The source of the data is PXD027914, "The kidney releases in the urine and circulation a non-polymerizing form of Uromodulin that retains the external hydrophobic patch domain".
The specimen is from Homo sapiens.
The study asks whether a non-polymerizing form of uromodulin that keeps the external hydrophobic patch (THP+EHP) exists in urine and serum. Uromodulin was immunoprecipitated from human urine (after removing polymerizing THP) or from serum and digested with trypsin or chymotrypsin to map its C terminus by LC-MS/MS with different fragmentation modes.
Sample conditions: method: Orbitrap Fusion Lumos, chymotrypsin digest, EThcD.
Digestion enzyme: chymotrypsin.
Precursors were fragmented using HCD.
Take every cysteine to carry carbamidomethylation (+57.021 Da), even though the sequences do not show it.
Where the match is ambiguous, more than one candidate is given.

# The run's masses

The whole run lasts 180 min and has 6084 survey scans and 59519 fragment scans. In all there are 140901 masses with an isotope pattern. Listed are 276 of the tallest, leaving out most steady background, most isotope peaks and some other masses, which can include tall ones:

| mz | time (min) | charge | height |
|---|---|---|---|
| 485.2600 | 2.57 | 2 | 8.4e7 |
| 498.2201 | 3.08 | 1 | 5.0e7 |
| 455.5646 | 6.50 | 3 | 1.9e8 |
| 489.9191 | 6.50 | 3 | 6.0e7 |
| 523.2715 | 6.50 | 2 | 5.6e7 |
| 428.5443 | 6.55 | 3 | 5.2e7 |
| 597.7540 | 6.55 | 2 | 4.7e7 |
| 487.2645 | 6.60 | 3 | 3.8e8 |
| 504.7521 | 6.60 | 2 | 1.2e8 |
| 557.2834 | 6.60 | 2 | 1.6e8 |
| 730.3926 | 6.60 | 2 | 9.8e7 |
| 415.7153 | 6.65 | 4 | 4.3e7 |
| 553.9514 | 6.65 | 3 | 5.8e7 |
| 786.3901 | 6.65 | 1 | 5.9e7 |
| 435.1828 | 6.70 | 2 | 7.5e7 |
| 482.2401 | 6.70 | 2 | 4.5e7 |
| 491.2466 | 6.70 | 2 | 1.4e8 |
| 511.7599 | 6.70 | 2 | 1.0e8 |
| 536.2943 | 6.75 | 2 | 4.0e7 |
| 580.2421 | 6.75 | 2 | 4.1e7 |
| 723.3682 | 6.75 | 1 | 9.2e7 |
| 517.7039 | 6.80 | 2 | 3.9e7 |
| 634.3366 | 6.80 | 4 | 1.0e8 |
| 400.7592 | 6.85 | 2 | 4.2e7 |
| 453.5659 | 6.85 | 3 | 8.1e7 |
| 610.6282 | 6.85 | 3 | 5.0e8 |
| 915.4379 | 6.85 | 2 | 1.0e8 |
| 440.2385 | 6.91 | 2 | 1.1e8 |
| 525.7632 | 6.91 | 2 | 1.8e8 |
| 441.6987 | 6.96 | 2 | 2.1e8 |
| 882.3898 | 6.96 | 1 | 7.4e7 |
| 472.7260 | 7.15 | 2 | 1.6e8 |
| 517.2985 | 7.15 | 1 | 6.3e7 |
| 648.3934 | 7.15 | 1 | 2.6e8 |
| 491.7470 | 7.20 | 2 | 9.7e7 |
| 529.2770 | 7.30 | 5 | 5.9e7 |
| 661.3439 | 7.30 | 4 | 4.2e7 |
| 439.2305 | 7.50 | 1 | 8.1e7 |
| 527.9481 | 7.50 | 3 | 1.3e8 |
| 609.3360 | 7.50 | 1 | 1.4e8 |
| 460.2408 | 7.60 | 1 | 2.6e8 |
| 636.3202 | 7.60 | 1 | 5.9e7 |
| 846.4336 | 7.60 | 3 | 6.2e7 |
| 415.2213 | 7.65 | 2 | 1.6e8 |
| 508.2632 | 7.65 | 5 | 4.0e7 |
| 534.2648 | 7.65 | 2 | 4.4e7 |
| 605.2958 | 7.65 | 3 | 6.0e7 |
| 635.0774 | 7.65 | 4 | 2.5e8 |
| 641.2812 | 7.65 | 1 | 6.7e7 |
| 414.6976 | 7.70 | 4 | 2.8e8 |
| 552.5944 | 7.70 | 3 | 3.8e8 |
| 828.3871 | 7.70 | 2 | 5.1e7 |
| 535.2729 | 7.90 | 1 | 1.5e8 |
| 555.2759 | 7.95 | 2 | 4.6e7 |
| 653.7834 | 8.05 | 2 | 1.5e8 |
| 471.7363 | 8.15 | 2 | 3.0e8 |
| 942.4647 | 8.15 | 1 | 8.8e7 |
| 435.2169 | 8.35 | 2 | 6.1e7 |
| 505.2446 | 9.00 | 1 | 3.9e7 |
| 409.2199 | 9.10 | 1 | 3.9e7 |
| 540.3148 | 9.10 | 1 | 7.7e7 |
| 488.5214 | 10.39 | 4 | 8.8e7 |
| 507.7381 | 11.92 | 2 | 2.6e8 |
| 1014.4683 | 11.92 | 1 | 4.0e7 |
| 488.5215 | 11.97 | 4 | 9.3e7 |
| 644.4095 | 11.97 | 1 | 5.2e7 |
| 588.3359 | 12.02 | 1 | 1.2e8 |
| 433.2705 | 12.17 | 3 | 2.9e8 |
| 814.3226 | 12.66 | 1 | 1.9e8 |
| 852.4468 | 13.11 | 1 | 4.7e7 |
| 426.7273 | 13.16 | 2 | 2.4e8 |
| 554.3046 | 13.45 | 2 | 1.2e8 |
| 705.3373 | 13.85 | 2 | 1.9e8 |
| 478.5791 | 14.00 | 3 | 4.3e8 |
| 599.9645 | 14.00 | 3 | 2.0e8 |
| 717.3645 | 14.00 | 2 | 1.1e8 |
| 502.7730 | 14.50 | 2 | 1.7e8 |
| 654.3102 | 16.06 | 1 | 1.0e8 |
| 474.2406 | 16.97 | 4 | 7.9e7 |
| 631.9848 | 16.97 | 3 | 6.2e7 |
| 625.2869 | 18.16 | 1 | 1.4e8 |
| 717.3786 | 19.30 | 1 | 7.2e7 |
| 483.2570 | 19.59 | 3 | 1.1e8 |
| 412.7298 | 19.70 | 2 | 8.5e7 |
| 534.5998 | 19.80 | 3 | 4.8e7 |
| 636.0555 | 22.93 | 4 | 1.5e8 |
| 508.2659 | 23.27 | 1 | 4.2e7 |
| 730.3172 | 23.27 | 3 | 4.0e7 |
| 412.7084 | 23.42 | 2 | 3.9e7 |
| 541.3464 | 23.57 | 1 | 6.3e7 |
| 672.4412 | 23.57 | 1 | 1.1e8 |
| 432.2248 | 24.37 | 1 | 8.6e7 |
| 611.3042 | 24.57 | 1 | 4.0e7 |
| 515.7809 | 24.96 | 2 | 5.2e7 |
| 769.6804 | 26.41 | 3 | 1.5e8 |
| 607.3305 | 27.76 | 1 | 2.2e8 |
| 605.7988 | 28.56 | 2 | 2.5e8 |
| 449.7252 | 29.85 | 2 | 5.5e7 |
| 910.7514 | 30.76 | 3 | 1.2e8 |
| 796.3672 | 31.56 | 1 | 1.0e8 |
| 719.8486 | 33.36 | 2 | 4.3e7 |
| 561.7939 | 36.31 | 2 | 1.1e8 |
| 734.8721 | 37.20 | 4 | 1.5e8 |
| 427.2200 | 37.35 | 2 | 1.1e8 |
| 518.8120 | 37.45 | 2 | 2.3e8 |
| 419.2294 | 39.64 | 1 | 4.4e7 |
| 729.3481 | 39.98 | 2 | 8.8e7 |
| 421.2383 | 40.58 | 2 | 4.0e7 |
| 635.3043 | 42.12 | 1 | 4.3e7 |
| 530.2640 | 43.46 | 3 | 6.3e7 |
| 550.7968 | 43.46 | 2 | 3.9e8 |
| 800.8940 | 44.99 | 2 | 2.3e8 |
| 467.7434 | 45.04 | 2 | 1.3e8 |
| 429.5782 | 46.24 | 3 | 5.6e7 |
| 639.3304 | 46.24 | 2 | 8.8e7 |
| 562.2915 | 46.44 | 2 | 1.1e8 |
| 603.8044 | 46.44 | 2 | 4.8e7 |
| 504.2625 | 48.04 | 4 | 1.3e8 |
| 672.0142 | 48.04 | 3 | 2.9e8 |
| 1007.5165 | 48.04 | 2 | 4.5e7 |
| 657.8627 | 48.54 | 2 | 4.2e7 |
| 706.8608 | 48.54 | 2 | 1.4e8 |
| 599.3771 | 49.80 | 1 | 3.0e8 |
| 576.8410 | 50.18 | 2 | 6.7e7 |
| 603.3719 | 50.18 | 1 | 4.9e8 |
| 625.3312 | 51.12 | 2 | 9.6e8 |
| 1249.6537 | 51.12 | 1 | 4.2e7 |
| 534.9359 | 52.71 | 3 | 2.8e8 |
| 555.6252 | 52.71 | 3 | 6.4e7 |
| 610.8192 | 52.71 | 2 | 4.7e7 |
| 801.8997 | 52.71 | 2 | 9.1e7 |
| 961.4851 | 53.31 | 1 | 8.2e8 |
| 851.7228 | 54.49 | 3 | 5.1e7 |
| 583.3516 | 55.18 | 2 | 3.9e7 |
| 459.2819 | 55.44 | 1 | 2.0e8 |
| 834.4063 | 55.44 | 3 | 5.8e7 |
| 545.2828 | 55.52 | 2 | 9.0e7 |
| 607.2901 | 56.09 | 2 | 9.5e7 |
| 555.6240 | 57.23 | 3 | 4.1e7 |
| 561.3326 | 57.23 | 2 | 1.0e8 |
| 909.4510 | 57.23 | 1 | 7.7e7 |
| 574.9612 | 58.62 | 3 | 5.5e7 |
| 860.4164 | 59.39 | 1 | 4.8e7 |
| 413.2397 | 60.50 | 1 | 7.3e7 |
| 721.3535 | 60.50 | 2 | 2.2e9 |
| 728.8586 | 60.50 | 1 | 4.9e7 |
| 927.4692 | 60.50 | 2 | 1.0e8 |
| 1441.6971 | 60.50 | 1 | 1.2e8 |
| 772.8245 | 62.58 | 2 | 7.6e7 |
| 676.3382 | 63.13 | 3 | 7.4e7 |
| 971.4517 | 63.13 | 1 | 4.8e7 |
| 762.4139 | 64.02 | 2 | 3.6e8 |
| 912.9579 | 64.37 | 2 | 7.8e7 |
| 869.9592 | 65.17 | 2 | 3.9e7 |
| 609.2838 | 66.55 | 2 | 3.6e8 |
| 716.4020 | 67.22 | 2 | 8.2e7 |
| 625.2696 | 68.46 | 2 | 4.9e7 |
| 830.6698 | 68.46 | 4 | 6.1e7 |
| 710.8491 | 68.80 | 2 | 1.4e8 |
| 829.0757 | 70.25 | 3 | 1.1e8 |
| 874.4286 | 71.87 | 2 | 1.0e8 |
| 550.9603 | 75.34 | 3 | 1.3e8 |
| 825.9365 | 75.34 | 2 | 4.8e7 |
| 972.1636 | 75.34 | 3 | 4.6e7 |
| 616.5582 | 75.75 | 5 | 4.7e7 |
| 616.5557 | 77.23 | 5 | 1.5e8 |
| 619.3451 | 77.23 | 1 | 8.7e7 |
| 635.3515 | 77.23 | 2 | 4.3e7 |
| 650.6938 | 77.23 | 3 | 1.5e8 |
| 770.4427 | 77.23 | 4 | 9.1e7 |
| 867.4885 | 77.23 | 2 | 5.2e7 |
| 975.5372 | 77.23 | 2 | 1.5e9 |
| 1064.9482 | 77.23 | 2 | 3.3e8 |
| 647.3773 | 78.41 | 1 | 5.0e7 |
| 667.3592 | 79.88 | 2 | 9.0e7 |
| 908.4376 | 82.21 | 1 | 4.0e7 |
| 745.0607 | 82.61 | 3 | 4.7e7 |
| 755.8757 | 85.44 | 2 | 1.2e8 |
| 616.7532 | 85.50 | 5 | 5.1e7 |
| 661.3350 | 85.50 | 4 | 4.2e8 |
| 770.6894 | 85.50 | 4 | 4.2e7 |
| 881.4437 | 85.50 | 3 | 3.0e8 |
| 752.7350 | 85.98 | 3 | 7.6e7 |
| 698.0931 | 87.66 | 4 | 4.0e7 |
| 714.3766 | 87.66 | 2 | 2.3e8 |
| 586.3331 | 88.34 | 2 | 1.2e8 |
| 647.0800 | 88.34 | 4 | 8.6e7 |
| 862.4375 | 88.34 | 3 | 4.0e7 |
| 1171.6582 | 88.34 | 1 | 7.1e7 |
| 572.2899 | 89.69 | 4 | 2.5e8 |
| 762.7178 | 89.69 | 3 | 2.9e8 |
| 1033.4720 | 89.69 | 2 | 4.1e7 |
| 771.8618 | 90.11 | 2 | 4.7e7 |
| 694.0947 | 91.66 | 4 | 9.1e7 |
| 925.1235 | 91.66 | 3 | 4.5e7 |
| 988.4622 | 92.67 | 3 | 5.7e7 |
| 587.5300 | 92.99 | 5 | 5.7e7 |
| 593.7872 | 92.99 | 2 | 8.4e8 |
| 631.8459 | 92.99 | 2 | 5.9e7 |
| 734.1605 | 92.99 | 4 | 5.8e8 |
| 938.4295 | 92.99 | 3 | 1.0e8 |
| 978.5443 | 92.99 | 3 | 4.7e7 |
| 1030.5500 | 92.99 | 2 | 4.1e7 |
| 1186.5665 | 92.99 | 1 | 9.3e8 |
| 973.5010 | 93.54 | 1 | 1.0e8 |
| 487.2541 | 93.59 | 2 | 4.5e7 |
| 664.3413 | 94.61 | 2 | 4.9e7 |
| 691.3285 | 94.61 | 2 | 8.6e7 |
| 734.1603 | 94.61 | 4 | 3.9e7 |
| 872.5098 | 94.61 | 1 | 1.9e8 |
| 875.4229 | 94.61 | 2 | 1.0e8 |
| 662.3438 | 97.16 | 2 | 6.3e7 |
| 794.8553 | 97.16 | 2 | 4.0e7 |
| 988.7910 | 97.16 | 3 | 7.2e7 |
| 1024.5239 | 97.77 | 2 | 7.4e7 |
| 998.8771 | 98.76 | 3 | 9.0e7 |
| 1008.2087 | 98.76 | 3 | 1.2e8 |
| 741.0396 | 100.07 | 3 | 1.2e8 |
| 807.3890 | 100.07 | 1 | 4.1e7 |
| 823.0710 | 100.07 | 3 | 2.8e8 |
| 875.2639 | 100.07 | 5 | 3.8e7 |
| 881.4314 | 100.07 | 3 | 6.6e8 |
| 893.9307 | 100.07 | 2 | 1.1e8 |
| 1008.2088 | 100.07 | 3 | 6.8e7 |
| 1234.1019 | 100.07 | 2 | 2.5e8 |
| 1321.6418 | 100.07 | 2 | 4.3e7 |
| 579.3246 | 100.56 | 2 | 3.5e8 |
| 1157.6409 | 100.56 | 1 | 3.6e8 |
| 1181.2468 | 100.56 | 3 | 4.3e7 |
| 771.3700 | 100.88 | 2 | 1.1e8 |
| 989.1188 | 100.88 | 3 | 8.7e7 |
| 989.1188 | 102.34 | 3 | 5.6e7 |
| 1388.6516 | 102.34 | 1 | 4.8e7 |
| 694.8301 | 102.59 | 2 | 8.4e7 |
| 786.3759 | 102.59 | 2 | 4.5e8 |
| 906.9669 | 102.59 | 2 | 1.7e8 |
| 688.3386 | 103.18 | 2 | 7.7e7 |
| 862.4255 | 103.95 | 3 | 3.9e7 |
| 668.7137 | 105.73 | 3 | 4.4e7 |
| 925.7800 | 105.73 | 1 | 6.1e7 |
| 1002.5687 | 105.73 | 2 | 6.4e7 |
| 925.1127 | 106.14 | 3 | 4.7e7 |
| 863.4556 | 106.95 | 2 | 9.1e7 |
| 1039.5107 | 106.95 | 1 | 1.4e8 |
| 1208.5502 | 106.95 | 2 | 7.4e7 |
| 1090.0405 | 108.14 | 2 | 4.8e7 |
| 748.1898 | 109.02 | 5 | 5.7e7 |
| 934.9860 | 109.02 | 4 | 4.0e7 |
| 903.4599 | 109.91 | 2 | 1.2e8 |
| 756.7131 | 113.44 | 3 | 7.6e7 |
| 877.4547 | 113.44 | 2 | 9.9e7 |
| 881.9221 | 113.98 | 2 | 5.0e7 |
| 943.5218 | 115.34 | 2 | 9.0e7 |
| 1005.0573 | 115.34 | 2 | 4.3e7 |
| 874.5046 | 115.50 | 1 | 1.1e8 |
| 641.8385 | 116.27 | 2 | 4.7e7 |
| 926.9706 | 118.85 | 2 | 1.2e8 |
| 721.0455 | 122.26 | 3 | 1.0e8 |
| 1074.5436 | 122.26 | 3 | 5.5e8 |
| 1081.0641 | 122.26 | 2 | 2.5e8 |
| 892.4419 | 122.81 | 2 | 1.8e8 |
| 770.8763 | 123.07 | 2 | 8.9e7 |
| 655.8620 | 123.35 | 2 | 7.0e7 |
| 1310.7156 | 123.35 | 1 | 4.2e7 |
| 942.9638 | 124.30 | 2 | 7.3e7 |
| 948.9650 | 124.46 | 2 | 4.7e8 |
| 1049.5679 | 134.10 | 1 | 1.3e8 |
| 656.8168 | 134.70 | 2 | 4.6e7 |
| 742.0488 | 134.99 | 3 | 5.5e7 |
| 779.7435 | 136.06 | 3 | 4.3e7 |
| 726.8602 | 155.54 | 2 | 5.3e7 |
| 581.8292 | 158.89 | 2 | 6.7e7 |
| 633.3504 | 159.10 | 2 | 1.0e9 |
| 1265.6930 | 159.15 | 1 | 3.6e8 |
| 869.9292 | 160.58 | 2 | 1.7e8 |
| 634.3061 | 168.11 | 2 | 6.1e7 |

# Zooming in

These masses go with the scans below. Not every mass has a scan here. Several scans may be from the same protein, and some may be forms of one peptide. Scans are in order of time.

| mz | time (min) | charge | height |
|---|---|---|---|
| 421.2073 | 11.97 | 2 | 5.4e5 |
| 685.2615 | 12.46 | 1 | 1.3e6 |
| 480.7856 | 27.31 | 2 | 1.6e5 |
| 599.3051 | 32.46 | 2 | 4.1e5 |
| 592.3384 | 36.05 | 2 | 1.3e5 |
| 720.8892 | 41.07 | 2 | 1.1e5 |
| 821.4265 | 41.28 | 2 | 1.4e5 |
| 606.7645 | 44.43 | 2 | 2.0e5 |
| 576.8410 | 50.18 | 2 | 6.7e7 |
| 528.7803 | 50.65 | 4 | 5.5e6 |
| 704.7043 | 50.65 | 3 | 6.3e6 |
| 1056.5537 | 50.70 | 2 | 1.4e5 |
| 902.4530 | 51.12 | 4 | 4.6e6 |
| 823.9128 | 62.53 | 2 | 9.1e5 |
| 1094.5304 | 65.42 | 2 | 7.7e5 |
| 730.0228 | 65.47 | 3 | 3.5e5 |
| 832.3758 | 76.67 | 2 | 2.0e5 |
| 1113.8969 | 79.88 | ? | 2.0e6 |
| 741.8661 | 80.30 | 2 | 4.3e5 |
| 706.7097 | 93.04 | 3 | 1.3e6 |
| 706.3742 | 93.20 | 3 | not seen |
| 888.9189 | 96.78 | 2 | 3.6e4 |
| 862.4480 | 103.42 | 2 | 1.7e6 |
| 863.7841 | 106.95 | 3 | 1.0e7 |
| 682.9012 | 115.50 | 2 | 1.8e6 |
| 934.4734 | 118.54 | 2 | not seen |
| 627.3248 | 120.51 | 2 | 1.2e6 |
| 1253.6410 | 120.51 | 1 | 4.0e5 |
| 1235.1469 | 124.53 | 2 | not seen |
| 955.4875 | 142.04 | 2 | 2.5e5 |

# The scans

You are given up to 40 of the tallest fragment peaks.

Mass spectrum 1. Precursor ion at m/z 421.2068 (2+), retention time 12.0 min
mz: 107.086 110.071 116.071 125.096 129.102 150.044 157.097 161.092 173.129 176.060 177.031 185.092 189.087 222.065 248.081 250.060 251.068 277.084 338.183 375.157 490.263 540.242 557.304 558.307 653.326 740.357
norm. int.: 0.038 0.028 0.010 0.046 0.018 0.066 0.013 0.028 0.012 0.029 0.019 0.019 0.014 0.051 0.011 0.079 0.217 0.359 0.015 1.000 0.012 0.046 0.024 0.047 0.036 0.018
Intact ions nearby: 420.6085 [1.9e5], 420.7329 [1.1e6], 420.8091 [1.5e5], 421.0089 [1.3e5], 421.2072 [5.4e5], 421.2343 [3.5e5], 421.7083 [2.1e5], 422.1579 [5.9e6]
Top candidate: TSLSDRY
Est. probability: 0.90
Close rivals: n/a
From: Complement C4-B (C4B, P0C0L5) (or a close relative)
Assigned peaks: 161.092 -> a2; 189.087 -> b2; 338.183 -> y2; 540.242 -> y4; 653.326 -> y5; 740.357 -> y6

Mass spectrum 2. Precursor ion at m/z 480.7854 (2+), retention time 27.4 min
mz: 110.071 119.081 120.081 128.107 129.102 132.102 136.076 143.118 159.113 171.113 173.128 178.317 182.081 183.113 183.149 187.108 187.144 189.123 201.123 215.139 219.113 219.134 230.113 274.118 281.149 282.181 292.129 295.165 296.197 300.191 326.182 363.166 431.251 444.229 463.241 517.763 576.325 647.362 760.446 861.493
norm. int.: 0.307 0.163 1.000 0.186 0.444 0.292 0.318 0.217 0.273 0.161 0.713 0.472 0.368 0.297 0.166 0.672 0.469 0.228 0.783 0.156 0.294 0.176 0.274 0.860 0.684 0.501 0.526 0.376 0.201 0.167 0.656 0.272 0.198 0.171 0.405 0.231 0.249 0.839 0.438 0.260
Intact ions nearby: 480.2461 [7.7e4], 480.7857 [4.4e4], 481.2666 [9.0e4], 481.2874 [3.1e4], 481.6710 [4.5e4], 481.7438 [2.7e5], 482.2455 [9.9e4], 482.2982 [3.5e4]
Top candidate: VTIALHHGL
Est. probability: 0.99
Close rivals: n/a
From: Complement C4-B (C4B, P0C0L5) (or a close relative)
Assigned peaks: 110.071 -> imm H; 132.102 -> y1; 171.113 -> y2-18; 173.128 -> a2; 183.113 -> b2-18; 189.123 -> y2; 201.123 -> b2; 296.197 -> b3-18; 326.182 -> y3; 431.251 -> y8^2; 463.241 -> y4; 576.325 -> y5; 647.362 -> y6; 760.446 -> y7; 861.493 -> y8

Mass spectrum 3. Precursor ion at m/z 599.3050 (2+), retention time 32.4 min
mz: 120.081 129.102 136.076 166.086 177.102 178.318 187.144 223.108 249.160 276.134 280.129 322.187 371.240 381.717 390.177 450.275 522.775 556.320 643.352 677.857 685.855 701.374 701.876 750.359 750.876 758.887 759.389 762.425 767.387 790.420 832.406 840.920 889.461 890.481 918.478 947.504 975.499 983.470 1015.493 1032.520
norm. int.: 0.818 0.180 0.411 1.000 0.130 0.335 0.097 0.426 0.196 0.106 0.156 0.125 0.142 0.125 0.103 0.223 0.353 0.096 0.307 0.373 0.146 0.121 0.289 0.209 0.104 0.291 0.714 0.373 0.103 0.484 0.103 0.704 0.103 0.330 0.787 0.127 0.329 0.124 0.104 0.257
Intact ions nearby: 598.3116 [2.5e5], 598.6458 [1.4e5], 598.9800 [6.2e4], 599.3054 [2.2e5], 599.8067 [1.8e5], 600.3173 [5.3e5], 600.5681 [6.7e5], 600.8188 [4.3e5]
Top candidate: LTRQGSFQGGF
Est. probability: 0.99
Close rivals: n/a
From: Complement C4-B (C4B, P0C0L5) (or a close relative)
Assigned peaks: 120.081 -> imm F; 166.086 -> y1; 187.144 -> a2; 223.108 -> y2; 276.134 -> int FQ; 280.129 -> y3; 371.240 -> b3; 390.177 -> y4-18; 556.320 -> b5; 643.352 -> b6; 762.425 -> a7; 790.420 -> b7; 890.481 -> a8; 918.478 -> b8; 947.504 -> a9; 975.499 -> b9; 983.470 -> y9; 1015.493 -> b10-17; 1032.520 -> b10

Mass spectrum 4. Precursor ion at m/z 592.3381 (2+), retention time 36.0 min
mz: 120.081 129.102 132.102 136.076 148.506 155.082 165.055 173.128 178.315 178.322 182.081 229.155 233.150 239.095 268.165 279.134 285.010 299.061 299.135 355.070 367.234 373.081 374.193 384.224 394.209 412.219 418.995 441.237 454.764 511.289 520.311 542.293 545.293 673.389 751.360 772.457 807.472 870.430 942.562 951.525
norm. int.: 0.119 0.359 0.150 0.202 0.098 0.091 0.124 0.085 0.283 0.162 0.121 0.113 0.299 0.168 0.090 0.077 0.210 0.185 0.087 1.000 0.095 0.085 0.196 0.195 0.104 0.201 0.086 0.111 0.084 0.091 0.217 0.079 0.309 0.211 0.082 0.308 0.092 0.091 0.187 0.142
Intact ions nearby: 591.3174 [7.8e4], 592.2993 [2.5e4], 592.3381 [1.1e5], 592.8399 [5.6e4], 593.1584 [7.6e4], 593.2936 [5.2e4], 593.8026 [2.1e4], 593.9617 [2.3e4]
Top candidate: SGPGLVKPSQTL
Est. probability: 0.99
Close rivals: n/a
From: Immunoglobulin heavy variable 4-30-4 (IGHV4-30-4, P0DP06) (or a close relative)
Assigned peaks: 132.102 -> y1; 233.150 -> y2; 268.165 -> int PGL; 299.135 -> b4; 367.234 -> int PGLV; 384.224 -> a5; 394.209 -> b5-18; 412.219 -> b5; 511.289 -> b6; 520.311 -> y10^2; 545.293 -> y5; 673.389 -> y6; 772.457 -> y7; 942.562 -> y9; 951.525 -> b10

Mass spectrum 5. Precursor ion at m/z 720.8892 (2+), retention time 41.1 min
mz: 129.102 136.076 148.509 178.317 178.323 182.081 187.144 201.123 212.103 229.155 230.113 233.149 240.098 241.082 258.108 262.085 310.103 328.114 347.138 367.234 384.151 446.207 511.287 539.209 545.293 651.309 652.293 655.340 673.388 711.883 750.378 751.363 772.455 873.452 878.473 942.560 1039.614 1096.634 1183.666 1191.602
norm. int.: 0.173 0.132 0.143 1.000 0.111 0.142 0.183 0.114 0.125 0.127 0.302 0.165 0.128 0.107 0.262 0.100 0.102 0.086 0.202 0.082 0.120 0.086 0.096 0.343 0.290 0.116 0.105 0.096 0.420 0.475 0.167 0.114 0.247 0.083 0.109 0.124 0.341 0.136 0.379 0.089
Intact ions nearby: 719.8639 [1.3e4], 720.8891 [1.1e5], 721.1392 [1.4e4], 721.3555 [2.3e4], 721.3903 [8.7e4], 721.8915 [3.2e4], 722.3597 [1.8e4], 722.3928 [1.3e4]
Compared with scan 4, the neutral mass is about 257.10 Da heavier. Recurring here: that scan's y2, y5, y6, y7 and y9.
Top candidate: QESGPGLVKPSQTL
Est. probability: 0.99
Close rivals: n/a
From: Immunoglobulin heavy variable 4-30-4 (IGHV4-30-4, P0DP06) (or a close relative)
Assigned peaks: 212.103 -> int GPG; 230.113 -> a2; 233.149 -> y2; 240.098 -> b2-18; 241.082 -> b2-17; 258.108 -> b2; 328.114 -> b3-17; 367.234 -> int PGLV; 384.151 -> b4-18; 539.209 -> b6-17; 545.293 -> y5; 651.309 -> b7-18; 652.293 -> b7-17; 655.340 -> b13^2; 673.388 -> y6; 711.883 -> parent-18^2; 750.378 -> b8-18; 751.363 -> b8-17; 772.455 -> y7; 878.473 -> b9-18; 942.560 -> y9; 1039.614 -> y10; 1096.634 -> y11; 1183.666 -> y12; 1191.602 -> b12-17

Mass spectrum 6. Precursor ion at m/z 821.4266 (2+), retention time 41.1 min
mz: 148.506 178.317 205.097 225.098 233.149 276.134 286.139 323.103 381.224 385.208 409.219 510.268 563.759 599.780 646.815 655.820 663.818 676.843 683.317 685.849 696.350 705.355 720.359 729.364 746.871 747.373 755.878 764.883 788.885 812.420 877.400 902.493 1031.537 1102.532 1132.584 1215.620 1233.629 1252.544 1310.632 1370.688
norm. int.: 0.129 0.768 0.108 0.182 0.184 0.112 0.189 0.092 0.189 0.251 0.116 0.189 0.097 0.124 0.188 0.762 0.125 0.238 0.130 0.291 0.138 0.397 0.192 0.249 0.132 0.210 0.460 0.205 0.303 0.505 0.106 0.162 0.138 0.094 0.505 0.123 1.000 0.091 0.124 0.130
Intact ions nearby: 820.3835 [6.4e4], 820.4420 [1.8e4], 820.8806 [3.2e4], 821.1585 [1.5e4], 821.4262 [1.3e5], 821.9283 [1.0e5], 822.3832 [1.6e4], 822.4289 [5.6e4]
Top candidate: IASHTTEERGLN(+0.98)VTL
Est. probability: 0.95
Close rivals: n/a
From: Complement C4-B (C4B, P0C0L5) (or a close relative)
Assigned peaks: 225.098 -> int SH; 233.149 -> y2; 286.139 -> int GLN(+0.98); 381.224 -> a4; 385.208 -> int GLN(+0.98)V; 409.219 -> b4; 510.268 -> b5; 646.815 -> b12-18^2; 655.820 -> b12^2; 676.843 -> y12-18^2; 685.849 -> y12^2; 696.350 -> b13-18^2; 705.355 -> b13^2; 720.359 -> y13-18^2; 729.364 -> y13^2; 746.871 -> b14-18^2; 747.373 -> b14-18^2+i; 755.878 -> b14^2; 764.883 -> y14^2; 812.420 -> parent-18^2; 902.493 -> y8; 1031.537 -> y9; 1132.584 -> y10; 1215.620 -> y11-18; 1233.629 -> y11; 1310.632 -> b12; 1370.688 -> y12

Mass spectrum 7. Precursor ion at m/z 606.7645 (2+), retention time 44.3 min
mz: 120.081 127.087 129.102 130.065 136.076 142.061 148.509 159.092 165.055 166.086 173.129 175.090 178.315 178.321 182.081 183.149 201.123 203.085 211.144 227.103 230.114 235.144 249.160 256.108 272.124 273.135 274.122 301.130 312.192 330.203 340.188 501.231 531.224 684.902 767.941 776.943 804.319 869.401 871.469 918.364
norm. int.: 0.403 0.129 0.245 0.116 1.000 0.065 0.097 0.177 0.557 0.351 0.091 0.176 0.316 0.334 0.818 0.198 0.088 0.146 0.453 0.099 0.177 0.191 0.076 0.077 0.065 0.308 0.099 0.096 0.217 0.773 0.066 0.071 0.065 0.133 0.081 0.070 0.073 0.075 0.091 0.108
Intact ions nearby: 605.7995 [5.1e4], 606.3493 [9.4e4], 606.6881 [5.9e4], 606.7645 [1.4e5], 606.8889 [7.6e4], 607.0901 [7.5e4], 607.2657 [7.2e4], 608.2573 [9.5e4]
Top candidate: AMAQETGDNLY
Est. probability: 0.99
Close rivals: n/a
From: Complement C4-B (C4B, P0C0L5) (or a close relative)
Assigned peaks: 136.076 -> imm Y; 175.090 -> a2; 182.081 -> y1; 203.085 -> b2; 256.108 -> b3-18; 274.122 -> b3; 531.224 -> b5; 804.319 -> b8; 918.364 -> b9

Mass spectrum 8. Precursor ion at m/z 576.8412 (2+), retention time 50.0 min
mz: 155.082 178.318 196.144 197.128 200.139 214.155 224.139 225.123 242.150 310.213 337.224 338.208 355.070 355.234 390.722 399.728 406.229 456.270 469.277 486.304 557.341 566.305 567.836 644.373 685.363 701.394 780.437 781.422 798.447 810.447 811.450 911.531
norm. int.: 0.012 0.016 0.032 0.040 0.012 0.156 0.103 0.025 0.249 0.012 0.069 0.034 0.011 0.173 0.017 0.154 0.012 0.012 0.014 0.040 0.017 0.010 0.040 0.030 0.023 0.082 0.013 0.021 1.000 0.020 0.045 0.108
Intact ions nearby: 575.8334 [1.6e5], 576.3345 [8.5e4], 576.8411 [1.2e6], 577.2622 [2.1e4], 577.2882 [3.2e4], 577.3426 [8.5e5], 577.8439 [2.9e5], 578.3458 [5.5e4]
Top candidate: QLLRGPEVQL
Est. probability: 0.30
Close rivals: QLLGRPEVQL 0.20; other 0.50
From: Complement C4-B (C4B, P0C0L5) (or a close relative), if the peptide is right
Assigned peaks (top candidate): 155.082 -> int GP; 214.155 -> a2; 224.139 -> b2-18; 225.123 -> b2-17; 242.150 -> b2; 337.224 -> b3-18; 338.208 -> b3-17; 355.234 -> b3; 390.722 -> y7-18^2; 399.728 -> y7^2; 456.270 -> y8^2; 567.836 -> parent-18^2; 780.437 -> y7-18; 781.422 -> y7-17; 798.447 -> y7; 911.531 -> y8

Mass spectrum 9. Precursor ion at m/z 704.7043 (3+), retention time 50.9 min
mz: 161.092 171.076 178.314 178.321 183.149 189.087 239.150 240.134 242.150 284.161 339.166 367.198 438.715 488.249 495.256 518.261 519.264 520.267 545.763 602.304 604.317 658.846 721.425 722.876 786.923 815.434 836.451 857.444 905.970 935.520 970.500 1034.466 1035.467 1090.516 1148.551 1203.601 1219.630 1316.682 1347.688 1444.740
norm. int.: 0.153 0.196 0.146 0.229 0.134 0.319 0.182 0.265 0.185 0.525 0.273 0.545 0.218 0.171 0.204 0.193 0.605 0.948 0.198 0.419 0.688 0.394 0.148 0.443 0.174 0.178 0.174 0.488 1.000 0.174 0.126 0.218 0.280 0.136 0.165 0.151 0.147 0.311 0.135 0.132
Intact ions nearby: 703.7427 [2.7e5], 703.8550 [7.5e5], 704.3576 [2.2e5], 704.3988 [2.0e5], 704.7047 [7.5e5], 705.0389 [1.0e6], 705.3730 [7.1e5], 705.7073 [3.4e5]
Top candidate: STLPPETKDHAVDLIQKGY
Est. probability: 0.90
Close rivals: n/a
From: Complement C4-B (C4B, P0C0L5) (or a close relative)
Assigned peaks: 161.092 -> a2; 171.076 -> b2-18; 189.087 -> b2; 284.161 -> b3-18; 367.198 -> y3; 495.256 -> y4; 604.317 -> y16^3; 721.425 -> y6; 836.451 -> y7; 857.444 -> y15^2; 905.970 -> y16^2; 935.520 -> y8

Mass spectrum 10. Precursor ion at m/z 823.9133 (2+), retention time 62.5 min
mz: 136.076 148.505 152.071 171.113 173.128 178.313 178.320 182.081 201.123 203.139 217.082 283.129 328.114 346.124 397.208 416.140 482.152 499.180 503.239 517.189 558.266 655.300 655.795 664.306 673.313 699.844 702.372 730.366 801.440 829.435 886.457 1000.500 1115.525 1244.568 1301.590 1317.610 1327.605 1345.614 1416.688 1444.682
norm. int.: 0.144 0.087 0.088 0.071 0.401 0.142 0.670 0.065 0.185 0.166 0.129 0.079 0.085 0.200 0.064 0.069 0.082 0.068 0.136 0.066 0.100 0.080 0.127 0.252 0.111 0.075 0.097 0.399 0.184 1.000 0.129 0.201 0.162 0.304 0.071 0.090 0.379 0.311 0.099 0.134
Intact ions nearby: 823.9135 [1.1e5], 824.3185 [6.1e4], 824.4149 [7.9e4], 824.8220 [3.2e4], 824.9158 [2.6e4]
Top candidate: RSMQGGLVGNDETVAL
Est. probability: 0.99
Close rivals: n/a
From: Complement C4-B (C4B, P0C0L5) (or a close relative)
Assigned peaks: 171.113 -> int GL; 173.128 -> int TV-28; 201.123 -> int TV; 203.139 -> y2; 328.114 -> int DET-18; 346.124 -> int DET; 416.140 -> int GNDE; 503.239 -> b4; 558.266 -> b11^2; 664.306 -> b13-18^2; 673.313 -> b13^2; 702.372 -> a7; 730.366 -> b7; 801.440 -> a8; 829.435 -> b8; 886.457 -> b9; 1000.500 -> b10; 1115.525 -> b11; 1244.568 -> b12; 1327.605 -> b13-18; 1345.614 -> b13; 1416.688 -> a14; 1444.682 -> b14

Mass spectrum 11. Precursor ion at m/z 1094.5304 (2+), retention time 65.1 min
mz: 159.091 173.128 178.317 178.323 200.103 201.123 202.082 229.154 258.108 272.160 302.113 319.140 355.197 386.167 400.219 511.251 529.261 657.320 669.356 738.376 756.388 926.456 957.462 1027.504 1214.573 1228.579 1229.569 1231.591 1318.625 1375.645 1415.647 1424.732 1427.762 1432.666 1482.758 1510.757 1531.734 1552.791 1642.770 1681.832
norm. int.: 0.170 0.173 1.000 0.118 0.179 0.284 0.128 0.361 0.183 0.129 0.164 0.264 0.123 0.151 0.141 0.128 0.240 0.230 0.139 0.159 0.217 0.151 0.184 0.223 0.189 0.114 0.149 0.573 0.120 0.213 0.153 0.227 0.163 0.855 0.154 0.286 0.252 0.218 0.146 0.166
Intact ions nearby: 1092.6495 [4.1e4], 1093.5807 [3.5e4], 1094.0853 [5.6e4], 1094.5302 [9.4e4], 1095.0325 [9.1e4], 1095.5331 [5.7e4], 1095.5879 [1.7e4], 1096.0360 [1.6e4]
Top candidate: SLAQEQVGGSPEKLQETSNW
Est. probability: 0.99
Close rivals: n/a
From: Complement C4-B (C4B, P0C0L5) (or a close relative)
Assigned peaks: 159.091 -> imm W; 173.128 -> a2; 200.103 -> int AQ; 201.123 -> b2; 202.082 -> int SN; 258.108 -> int QE; 272.160 -> b3; 302.113 -> y2-17; 319.140 -> y2; 355.197 -> int PEK; 386.167 -> int QEQ; 400.219 -> b4; 511.251 -> b5-18; 529.261 -> b5; 657.320 -> b6; 738.376 -> b7-18; 756.388 -> b7; 926.456 -> b18-18^2; 957.462 -> b10; 1214.573 -> y10-17; 1231.591 -> y10; 1318.625 -> y11; 1375.645 -> y12; 1415.647 -> y13-17; 1424.732 -> b14; 1432.666 -> y13; 1531.734 -> y14; 1552.791 -> b15; 1642.770 -> y15-17; 1681.832 -> b16

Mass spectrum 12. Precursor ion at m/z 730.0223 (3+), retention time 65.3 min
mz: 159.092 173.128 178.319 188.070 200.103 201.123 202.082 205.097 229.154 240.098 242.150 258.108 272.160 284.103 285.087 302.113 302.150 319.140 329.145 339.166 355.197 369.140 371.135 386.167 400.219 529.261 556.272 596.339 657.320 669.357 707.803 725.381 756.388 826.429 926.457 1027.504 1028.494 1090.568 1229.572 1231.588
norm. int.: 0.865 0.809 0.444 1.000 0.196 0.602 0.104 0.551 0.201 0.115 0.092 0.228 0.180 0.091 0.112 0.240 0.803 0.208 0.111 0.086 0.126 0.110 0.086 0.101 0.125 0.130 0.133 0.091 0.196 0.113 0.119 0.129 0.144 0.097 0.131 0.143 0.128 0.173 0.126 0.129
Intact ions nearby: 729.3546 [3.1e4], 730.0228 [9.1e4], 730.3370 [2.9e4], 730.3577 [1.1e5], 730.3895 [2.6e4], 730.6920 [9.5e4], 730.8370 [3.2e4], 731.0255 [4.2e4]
Same neutral mass as scan 11, at another charge and at about the same time. Recurring here: scan 11's b2, b3, b4, b5, b6, b7, y2 and y10.
Top candidate: SLAQEQVGGSPEKLQETSNW
Est. probability: 0.90
Close rivals: n/a
From: Complement C4-B (C4B, P0C0L5) (or a close relative)
Assigned peaks: 159.092 -> imm W; 173.128 -> a2; 200.103 -> int AQ; 201.123 -> b2; 202.082 -> int SN; 205.097 -> y1; 240.098 -> int QE-18; 242.150 -> int LQ; 258.108 -> int QE; 272.160 -> b3; 302.113 -> y2-17; 319.140 -> y2; 329.145 -> int AQE; 355.197 -> int PEK; 386.167 -> int QEQ; 400.219 -> b4; 529.261 -> b5; 596.339 -> int PEKLQ; 657.320 -> b6; 725.381 -> int PEKLQE; 756.388 -> b7; 926.457 -> b18-18^2; 1231.588 -> y10

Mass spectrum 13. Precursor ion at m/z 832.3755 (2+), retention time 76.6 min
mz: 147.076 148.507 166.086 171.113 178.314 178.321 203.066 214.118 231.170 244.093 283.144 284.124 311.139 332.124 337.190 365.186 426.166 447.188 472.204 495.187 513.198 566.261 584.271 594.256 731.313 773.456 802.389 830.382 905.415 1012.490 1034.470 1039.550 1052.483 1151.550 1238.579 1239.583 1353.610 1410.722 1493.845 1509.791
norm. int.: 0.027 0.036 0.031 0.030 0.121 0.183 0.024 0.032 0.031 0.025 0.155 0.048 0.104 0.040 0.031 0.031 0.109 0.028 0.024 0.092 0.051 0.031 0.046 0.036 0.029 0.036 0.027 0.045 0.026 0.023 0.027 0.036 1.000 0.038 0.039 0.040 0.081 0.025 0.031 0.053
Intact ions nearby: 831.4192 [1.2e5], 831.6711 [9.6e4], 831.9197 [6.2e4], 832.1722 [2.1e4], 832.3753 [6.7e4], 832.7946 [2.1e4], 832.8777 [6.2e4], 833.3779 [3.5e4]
Top candidate: YFDSVPTSRECVGF
Est. probability: 0.90
Close rivals: n/a
From: Complement C4-B (C4B, P0C0L5) (or a close relative)
Assigned peaks: 166.086 -> y1; 203.066 -> int DS; 283.144 -> a2; 311.139 -> b2; 426.166 -> b3; 495.187 -> b4-18; 513.198 -> b4; 594.256 -> b5-18; 731.313 -> int PTSREC; 1034.470 -> y9-18; 1052.483 -> y9; 1151.550 -> y10; 1238.579 -> y11; 1239.583 -> y11+i; 1353.610 -> y12

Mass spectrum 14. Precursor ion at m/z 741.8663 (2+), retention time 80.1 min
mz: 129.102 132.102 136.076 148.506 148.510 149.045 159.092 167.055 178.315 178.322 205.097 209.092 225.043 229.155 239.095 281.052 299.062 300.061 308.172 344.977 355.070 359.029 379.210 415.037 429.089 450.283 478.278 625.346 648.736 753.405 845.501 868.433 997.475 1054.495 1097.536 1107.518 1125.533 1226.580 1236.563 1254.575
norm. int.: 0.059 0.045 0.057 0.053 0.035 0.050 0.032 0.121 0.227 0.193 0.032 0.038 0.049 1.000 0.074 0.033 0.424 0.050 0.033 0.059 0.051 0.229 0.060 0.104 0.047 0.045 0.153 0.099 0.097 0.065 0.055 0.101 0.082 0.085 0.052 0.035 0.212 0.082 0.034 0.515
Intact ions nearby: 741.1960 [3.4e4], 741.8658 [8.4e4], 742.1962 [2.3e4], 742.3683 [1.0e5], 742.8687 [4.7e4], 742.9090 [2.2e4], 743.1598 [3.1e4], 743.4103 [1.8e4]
Top candidate: HGLAVFQDEGAEPL
Est. probability: 0.99
Close rivals: n/a
From: Complement C4-B (C4B, P0C0L5) (or a close relative)
Assigned peaks: 132.102 -> y1; 229.155 -> y2; 308.172 -> b3; 379.210 -> b4; 450.283 -> a5; 478.278 -> b5; 625.346 -> b6; 753.405 -> b7; 868.433 -> b8; 997.475 -> b9; 1054.495 -> b10; 1097.536 -> a11; 1107.518 -> b11-18; 1125.533 -> b11; 1226.580 -> a12; 1236.563 -> b12-18; 1254.575 -> b12

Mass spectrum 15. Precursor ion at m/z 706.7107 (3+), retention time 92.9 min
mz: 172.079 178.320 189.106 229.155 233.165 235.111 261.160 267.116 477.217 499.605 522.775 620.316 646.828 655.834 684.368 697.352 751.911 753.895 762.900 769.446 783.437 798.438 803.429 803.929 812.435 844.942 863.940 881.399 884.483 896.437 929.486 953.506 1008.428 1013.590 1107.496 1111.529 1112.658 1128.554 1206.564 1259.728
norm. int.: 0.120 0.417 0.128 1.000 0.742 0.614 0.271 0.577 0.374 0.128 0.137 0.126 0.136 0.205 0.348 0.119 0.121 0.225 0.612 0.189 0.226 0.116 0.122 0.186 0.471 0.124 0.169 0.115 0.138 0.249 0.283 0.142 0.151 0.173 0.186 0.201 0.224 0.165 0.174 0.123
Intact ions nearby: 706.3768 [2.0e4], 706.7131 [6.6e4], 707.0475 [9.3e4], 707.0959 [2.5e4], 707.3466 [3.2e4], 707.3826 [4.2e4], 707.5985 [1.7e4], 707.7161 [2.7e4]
Top candidate: VTIALHHGLAVFQDEGAEPL selected as M+1
Est. probability: 0.90
Close rivals: n/a
From: Complement C4-B (C4B, P0C0L5) (or a close relative)
Assigned peaks: 229.155 -> y2; 751.911 -> b14^2; 844.942 -> b16^2; 1013.590 -> b10; 1112.658 -> b11; 1259.728 -> b12

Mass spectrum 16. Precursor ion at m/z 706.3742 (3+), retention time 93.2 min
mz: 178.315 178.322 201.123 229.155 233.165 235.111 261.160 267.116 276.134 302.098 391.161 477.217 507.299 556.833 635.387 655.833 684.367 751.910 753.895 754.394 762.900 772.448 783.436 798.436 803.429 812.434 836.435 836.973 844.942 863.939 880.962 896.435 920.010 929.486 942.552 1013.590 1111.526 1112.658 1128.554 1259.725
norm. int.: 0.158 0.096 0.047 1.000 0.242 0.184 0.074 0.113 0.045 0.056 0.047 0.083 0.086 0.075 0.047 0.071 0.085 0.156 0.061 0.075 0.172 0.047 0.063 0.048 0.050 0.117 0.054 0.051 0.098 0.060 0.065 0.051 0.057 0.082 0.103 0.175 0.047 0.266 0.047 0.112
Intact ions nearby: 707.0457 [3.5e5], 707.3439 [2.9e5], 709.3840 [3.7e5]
Against scan 14, this peptide measures about 634.38 Da heavier. Recurring here: that scan's y2. Shifted by that mass: scan 14's b3 to 942.552 (b9 here), b4 to 1013.590 (b10 here), b5 to 1112.658 (b11 here), b6 to 1259.725 (b12 here).
Top candidate: VTIALHHGLAVFQDEGAEPL
Est. probability: 0.99
Close rivals: n/a
From: Complement C4-B (C4B, P0C0L5) (or a close relative)
Assigned peaks: 201.123 -> b2; 229.155 -> y2; 276.134 -> int FQ; 302.098 -> int DEG; 391.161 -> int FQD; 507.299 -> b10^2; 556.833 -> b11^2; 635.387 -> b6; 751.910 -> b14^2; 772.448 -> b7; 836.435 -> b16-17^2; 844.942 -> b16^2; 942.552 -> b9; 1013.590 -> b10; 1112.658 -> b11; 1259.725 -> b12

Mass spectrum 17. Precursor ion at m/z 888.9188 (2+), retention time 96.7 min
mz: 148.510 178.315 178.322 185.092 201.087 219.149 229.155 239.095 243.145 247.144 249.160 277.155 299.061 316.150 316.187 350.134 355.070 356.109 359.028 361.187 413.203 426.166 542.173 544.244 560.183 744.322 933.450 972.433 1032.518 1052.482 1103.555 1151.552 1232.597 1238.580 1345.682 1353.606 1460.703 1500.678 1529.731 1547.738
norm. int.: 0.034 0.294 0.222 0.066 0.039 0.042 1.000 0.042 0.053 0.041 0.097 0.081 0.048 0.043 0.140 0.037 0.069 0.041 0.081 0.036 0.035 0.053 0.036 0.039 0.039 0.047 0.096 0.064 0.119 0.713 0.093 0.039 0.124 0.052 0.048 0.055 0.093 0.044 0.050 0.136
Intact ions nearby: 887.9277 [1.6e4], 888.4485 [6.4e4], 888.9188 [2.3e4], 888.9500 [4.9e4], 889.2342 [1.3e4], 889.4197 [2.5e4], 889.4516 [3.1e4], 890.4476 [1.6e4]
Relative to scan 13, the neutral mass is about 113.09 Da heavier. Recurring here: scan 13's y9, y10, y11 and y12.
Top candidate: LYFDSVPTSRECVGF
Est. probability: 0.90
Close rivals: n/a
From: Complement C4-B (C4B, P0C0L5) (or a close relative)
Assigned peaks: 249.160 -> a2; 277.155 -> b2; 350.134 -> int FDS; 426.166 -> int YFD; 1052.482 -> y9; 1151.552 -> y10; 1238.580 -> y11; 1353.606 -> y12; 1500.678 -> y13

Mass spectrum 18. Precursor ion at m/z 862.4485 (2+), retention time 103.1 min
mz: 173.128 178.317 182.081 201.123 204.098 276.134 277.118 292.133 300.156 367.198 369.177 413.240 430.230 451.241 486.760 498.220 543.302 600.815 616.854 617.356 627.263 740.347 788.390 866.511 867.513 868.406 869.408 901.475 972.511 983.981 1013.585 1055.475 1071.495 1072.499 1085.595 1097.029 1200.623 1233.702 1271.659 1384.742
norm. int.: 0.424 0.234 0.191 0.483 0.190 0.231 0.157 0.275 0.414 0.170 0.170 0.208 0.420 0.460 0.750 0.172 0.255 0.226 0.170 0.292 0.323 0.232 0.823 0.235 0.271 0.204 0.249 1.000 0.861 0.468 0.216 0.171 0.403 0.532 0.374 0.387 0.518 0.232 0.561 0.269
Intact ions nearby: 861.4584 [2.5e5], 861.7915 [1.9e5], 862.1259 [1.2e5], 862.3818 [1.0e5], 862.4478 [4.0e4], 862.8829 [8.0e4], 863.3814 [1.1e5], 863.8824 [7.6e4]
Top candidate: RSTQDTVIALDALSAY
Est. probability: 0.99
Close rivals: n/a
From: Complement C4-B (C4B, P0C0L5) (or a close relative)
Assigned peaks: 173.128 -> int TV-28; 182.081 -> y1; 201.123 -> int TV; 300.156 -> int ALD; 413.240 -> int IALD; 451.241 -> b8^2; 486.760 -> b9^2; 543.302 -> b10^2; 600.815 -> b11^2; 788.390 -> b7; 901.475 -> b8; 972.511 -> b9; 1085.595 -> b10; 1200.623 -> b11; 1271.659 -> b12; 1384.742 -> b13

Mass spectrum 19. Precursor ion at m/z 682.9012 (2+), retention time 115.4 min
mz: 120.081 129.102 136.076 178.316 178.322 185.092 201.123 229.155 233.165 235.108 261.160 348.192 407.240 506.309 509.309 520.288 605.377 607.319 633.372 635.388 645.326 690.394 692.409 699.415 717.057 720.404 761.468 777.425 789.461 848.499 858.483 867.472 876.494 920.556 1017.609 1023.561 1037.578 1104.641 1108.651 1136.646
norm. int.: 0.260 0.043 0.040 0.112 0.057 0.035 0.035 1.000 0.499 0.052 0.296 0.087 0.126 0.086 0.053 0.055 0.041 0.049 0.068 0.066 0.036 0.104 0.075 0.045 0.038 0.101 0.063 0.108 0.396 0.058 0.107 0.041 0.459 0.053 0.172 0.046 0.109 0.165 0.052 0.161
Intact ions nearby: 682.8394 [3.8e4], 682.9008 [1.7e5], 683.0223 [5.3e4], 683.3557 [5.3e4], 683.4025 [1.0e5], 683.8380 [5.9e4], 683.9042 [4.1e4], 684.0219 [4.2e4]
Top candidate: LFSPSVVHLGVPL
Est. probability: 0.99
Close rivals: n/a
From: Complement C4-B (C4B, P0C0L5) (or a close relative)
Assigned peaks: 120.081 -> imm F; 185.092 -> int SP; 229.155 -> y2; 233.165 -> a2; 235.108 -> int FS; 261.160 -> b2; 348.192 -> b3; 407.240 -> int VHLG; 509.309 -> y10^2; 520.288 -> int PSVVH; 633.372 -> int PSVVHL; 635.388 -> y6; 867.472 -> b8; 920.556 -> y9; 1017.609 -> y10; 1037.578 -> b10; 1104.641 -> y11; 1108.651 -> a11; 1136.646 -> b11

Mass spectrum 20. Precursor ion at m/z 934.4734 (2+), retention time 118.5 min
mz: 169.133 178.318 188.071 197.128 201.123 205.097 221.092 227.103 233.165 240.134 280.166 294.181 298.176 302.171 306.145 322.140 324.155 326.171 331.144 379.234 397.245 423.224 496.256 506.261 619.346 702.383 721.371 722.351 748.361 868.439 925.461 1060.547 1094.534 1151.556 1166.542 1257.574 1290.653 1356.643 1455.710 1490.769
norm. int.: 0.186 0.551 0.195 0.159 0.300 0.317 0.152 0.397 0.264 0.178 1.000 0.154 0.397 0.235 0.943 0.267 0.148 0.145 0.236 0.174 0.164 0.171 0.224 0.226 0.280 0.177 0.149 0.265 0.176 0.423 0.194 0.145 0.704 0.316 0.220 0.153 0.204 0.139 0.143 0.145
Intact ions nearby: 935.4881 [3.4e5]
Top candidate: GCLVKGYFPEPVTLTW selected as M+1
Est. probability: 0.85
Close rivals: other 0.15
Assigned peaks: 205.097 -> y1; 280.166 -> int PVT-18; 298.176 -> int PVT; 306.145 -> y2; 324.155 -> int PEP; 326.171 -> int EPV; 331.144 -> b3; 423.224 -> int PEPV; 496.256 -> int KGYF; 619.346 -> y5; 925.461 -> b8; 1151.556 -> b10

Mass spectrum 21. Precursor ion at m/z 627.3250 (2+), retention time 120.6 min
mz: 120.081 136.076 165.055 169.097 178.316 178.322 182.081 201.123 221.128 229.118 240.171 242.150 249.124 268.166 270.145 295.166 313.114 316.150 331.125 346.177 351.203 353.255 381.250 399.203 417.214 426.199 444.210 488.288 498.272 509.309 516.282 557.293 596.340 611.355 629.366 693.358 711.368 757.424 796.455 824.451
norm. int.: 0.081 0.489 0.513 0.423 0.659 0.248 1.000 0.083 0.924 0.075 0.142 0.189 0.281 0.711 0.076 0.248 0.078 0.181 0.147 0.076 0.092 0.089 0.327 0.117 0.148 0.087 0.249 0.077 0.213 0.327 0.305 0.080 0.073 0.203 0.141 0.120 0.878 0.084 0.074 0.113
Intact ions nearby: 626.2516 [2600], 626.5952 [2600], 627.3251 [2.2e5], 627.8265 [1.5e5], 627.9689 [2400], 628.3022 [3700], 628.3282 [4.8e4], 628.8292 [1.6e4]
Top candidate: TFPAVLQSDLY
Est. probability: 0.99
Close rivals: n/a
Assigned peaks: 120.081 -> imm F; 136.076 -> imm Y; 169.097 -> int PA; 182.081 -> y1; 201.123 -> int DL-28; 221.128 -> a2; 229.118 -> int DL; 242.150 -> int LQ; 249.124 -> b2; 268.166 -> int PAV; 295.166 -> y2; 313.114 -> int QSD-18; 316.150 -> int SDL; 331.125 -> int QSD; 346.177 -> b3; 381.250 -> int PAVL; 399.203 -> b4-18; 417.214 -> b4; 444.210 -> int LQSD; 488.288 -> a5; 498.272 -> b5-18; 509.309 -> int PAVLQ; 516.282 -> b5; 596.340 -> int PAVLQS; 611.355 -> b6-18; 629.366 -> b6; 757.424 -> b7

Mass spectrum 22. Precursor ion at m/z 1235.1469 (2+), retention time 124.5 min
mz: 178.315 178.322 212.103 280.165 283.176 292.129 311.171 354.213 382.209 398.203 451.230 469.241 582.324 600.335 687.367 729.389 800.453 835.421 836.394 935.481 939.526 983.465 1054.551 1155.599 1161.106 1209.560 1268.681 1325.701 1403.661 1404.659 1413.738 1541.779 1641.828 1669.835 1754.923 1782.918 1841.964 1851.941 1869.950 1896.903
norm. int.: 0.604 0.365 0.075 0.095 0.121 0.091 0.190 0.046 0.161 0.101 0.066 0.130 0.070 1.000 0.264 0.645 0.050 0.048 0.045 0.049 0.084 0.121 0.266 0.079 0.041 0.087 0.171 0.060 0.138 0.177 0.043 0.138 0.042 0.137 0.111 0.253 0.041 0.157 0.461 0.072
Top candidate: VRVTASDPLDTLGSEGALSPGGVASL
Est. probability: 0.90
Close rivals: n/a
From: Complement C4-B (C4B, P0C0L5) (or a close relative)
Assigned peaks: 212.103 -> int PGG; 311.171 -> int PGGV; 382.209 -> int PGGVA; 469.241 -> int PGGVAS; 582.324 -> y7-18; 600.335 -> y7; 687.367 -> y8; 729.389 -> b7; 800.453 -> y9; 835.421 -> b17^2; 935.481 -> b19^2; 939.526 -> b9; 1054.551 -> b10; 1155.599 -> b11; 1268.681 -> b12; 1325.701 -> b13; 1541.779 -> b15; 1669.835 -> b17; 1754.923 -> a18; 1782.918 -> b18; 1841.964 -> a19; 1851.941 -> b19-18; 1869.950 -> b19

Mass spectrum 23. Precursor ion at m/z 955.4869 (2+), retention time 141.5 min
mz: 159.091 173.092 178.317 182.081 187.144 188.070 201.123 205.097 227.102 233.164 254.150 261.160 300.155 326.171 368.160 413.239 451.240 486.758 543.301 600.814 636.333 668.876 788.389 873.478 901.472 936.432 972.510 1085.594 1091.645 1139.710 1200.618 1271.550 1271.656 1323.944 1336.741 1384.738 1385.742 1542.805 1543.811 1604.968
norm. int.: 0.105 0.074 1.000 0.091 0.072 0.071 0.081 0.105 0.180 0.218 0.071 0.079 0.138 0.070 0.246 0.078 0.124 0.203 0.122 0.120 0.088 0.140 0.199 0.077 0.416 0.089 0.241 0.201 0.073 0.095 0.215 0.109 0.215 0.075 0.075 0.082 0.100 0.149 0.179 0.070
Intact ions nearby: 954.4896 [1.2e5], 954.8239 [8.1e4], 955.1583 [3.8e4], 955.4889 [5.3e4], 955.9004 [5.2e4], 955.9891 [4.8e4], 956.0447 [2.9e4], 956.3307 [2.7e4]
Against scan 18, this peptide measures about 186.08 Da heavier. Recurring here: that scan's b9, b9^2, b10, b10^2, b11, b11^2, b12 and b13. Shifted by that mass: scan 18's y1 to 368.160 (y2 here).
Top candidate: RSTQDTVIALDALSAYW
Est. probability: 0.99
Close rivals: n/a
From: Complement C4-B (C4B, P0C0L5) (or a close relative)
Assigned peaks: 159.091 -> imm W; 201.123 -> int TV; 205.097 -> y1; 300.155 -> int ALD; 368.160 -> y2; 413.239 -> int IALD; 451.240 -> b8^2; 486.758 -> b9^2; 543.301 -> b10^2; 600.814 -> b11^2; 636.333 -> b12^2; 788.389 -> b7; 873.478 -> a8; 901.472 -> b8; 972.510 -> b9; 1085.594 -> b10; 1200.618 -> b11; 1271.656 -> b12; 1384.738 -> b13; 1385.742 -> b13+i; 1542.805 -> b15; 1543.811 -> b15+i

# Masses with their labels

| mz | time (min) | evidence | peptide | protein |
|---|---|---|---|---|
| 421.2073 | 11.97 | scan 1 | TSLSDRY | C4B (or a close relative) |
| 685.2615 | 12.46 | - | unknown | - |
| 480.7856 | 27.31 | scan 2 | VTIALHHGL | C4B (or a close relative) |
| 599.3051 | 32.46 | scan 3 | LTRQGSFQGGF | C4B (or a close relative) |
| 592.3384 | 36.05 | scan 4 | SGPGLVKPSQTL | IGHV4-30-4 (or a close relative) |
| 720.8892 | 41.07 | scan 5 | QESGPGLVKPSQTL | IGHV4-30-4 (or a close relative) |
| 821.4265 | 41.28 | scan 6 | IASHTTEERGLN(+0.98)VTL | C4B (or a close relative) |
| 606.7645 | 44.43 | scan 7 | AMAQETGDNLY | C4B (or a close relative) |
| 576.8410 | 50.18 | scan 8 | QLLRGPEVQL (only a guess) | C4B (or a close relative), if the peptide is right |
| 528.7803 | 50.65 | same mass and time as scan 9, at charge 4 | STLPPETKDHAVDLIQKGY | C4B (or a close relative) |
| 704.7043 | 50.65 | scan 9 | STLPPETKDHAVDLIQKGY | C4B (or a close relative) |
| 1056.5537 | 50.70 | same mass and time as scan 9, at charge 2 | STLPPETKDHAVDLIQKGY | C4B (or a close relative) |
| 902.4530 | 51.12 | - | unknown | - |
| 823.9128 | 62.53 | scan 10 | RSMQGGLVGNDETVAL | C4B (or a close relative) |
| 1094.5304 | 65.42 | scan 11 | SLAQEQVGGSPEKLQETSNW | C4B (or a close relative) |
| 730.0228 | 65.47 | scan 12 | SLAQEQVGGSPEKLQETSNW | C4B (or a close relative) |
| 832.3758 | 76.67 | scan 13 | YFDSVPTSRECVGF | C4B (or a close relative) |
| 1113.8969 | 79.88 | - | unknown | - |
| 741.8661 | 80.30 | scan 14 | HGLAVFQDEGAEPL | C4B (or a close relative) |
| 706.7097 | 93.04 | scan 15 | VTIALHHGLAVFQDEGAEPL selected as M+1 | C4B (or a close relative) |
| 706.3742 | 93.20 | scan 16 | VTIALHHGLAVFQDEGAEPL | C4B (or a close relative) |
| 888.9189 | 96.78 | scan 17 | LYFDSVPTSRECVGF | C4B (or a close relative) |
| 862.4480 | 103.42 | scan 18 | RSTQDTVIALDALSAY | C4B (or a close relative) |
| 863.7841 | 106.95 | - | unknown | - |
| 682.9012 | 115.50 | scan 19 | LFSPSVVHLGVPL | C4B (or a close relative) |
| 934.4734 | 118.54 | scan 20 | GCLVKGYFPEPVTLTW selected as M+1 | - |
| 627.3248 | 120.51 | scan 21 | TFPAVLQSDLY | - |
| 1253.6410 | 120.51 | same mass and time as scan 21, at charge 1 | TFPAVLQSDLY | - |
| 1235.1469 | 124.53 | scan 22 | VRVTASDPLDTLGSEGALSPGGVASL | C4B (or a close relative) |
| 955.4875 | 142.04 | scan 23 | RSTQDTVIALDALSAYW | C4B (or a close relative) |

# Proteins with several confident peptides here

- Scans 1, 2, 3, 6, 7, 9, 10, 11, 12, 13, 14, 15, 16, 17, 18, 19, 22 and 23: 16 peptides of Complement C4-B (C4B, P0C0L5). These scans cover residues 25-37, 978-1003, 1035-1053, 1087-1106, 1126-1141, 1145-1164, 1219-1229, 1289-1331, 1505-1511 and 1524-1538 of its 1744 residues. Each could also come from a close relative. Scan 8 may belong here too.
- Scans 4 and 5: 2 peptides of Immunoglobulin heavy variable 4-30-4 (IGHV4-30-4, P0DP06). These scans cover residues 24-37 of its 118 residues. Each could also come from a close relative.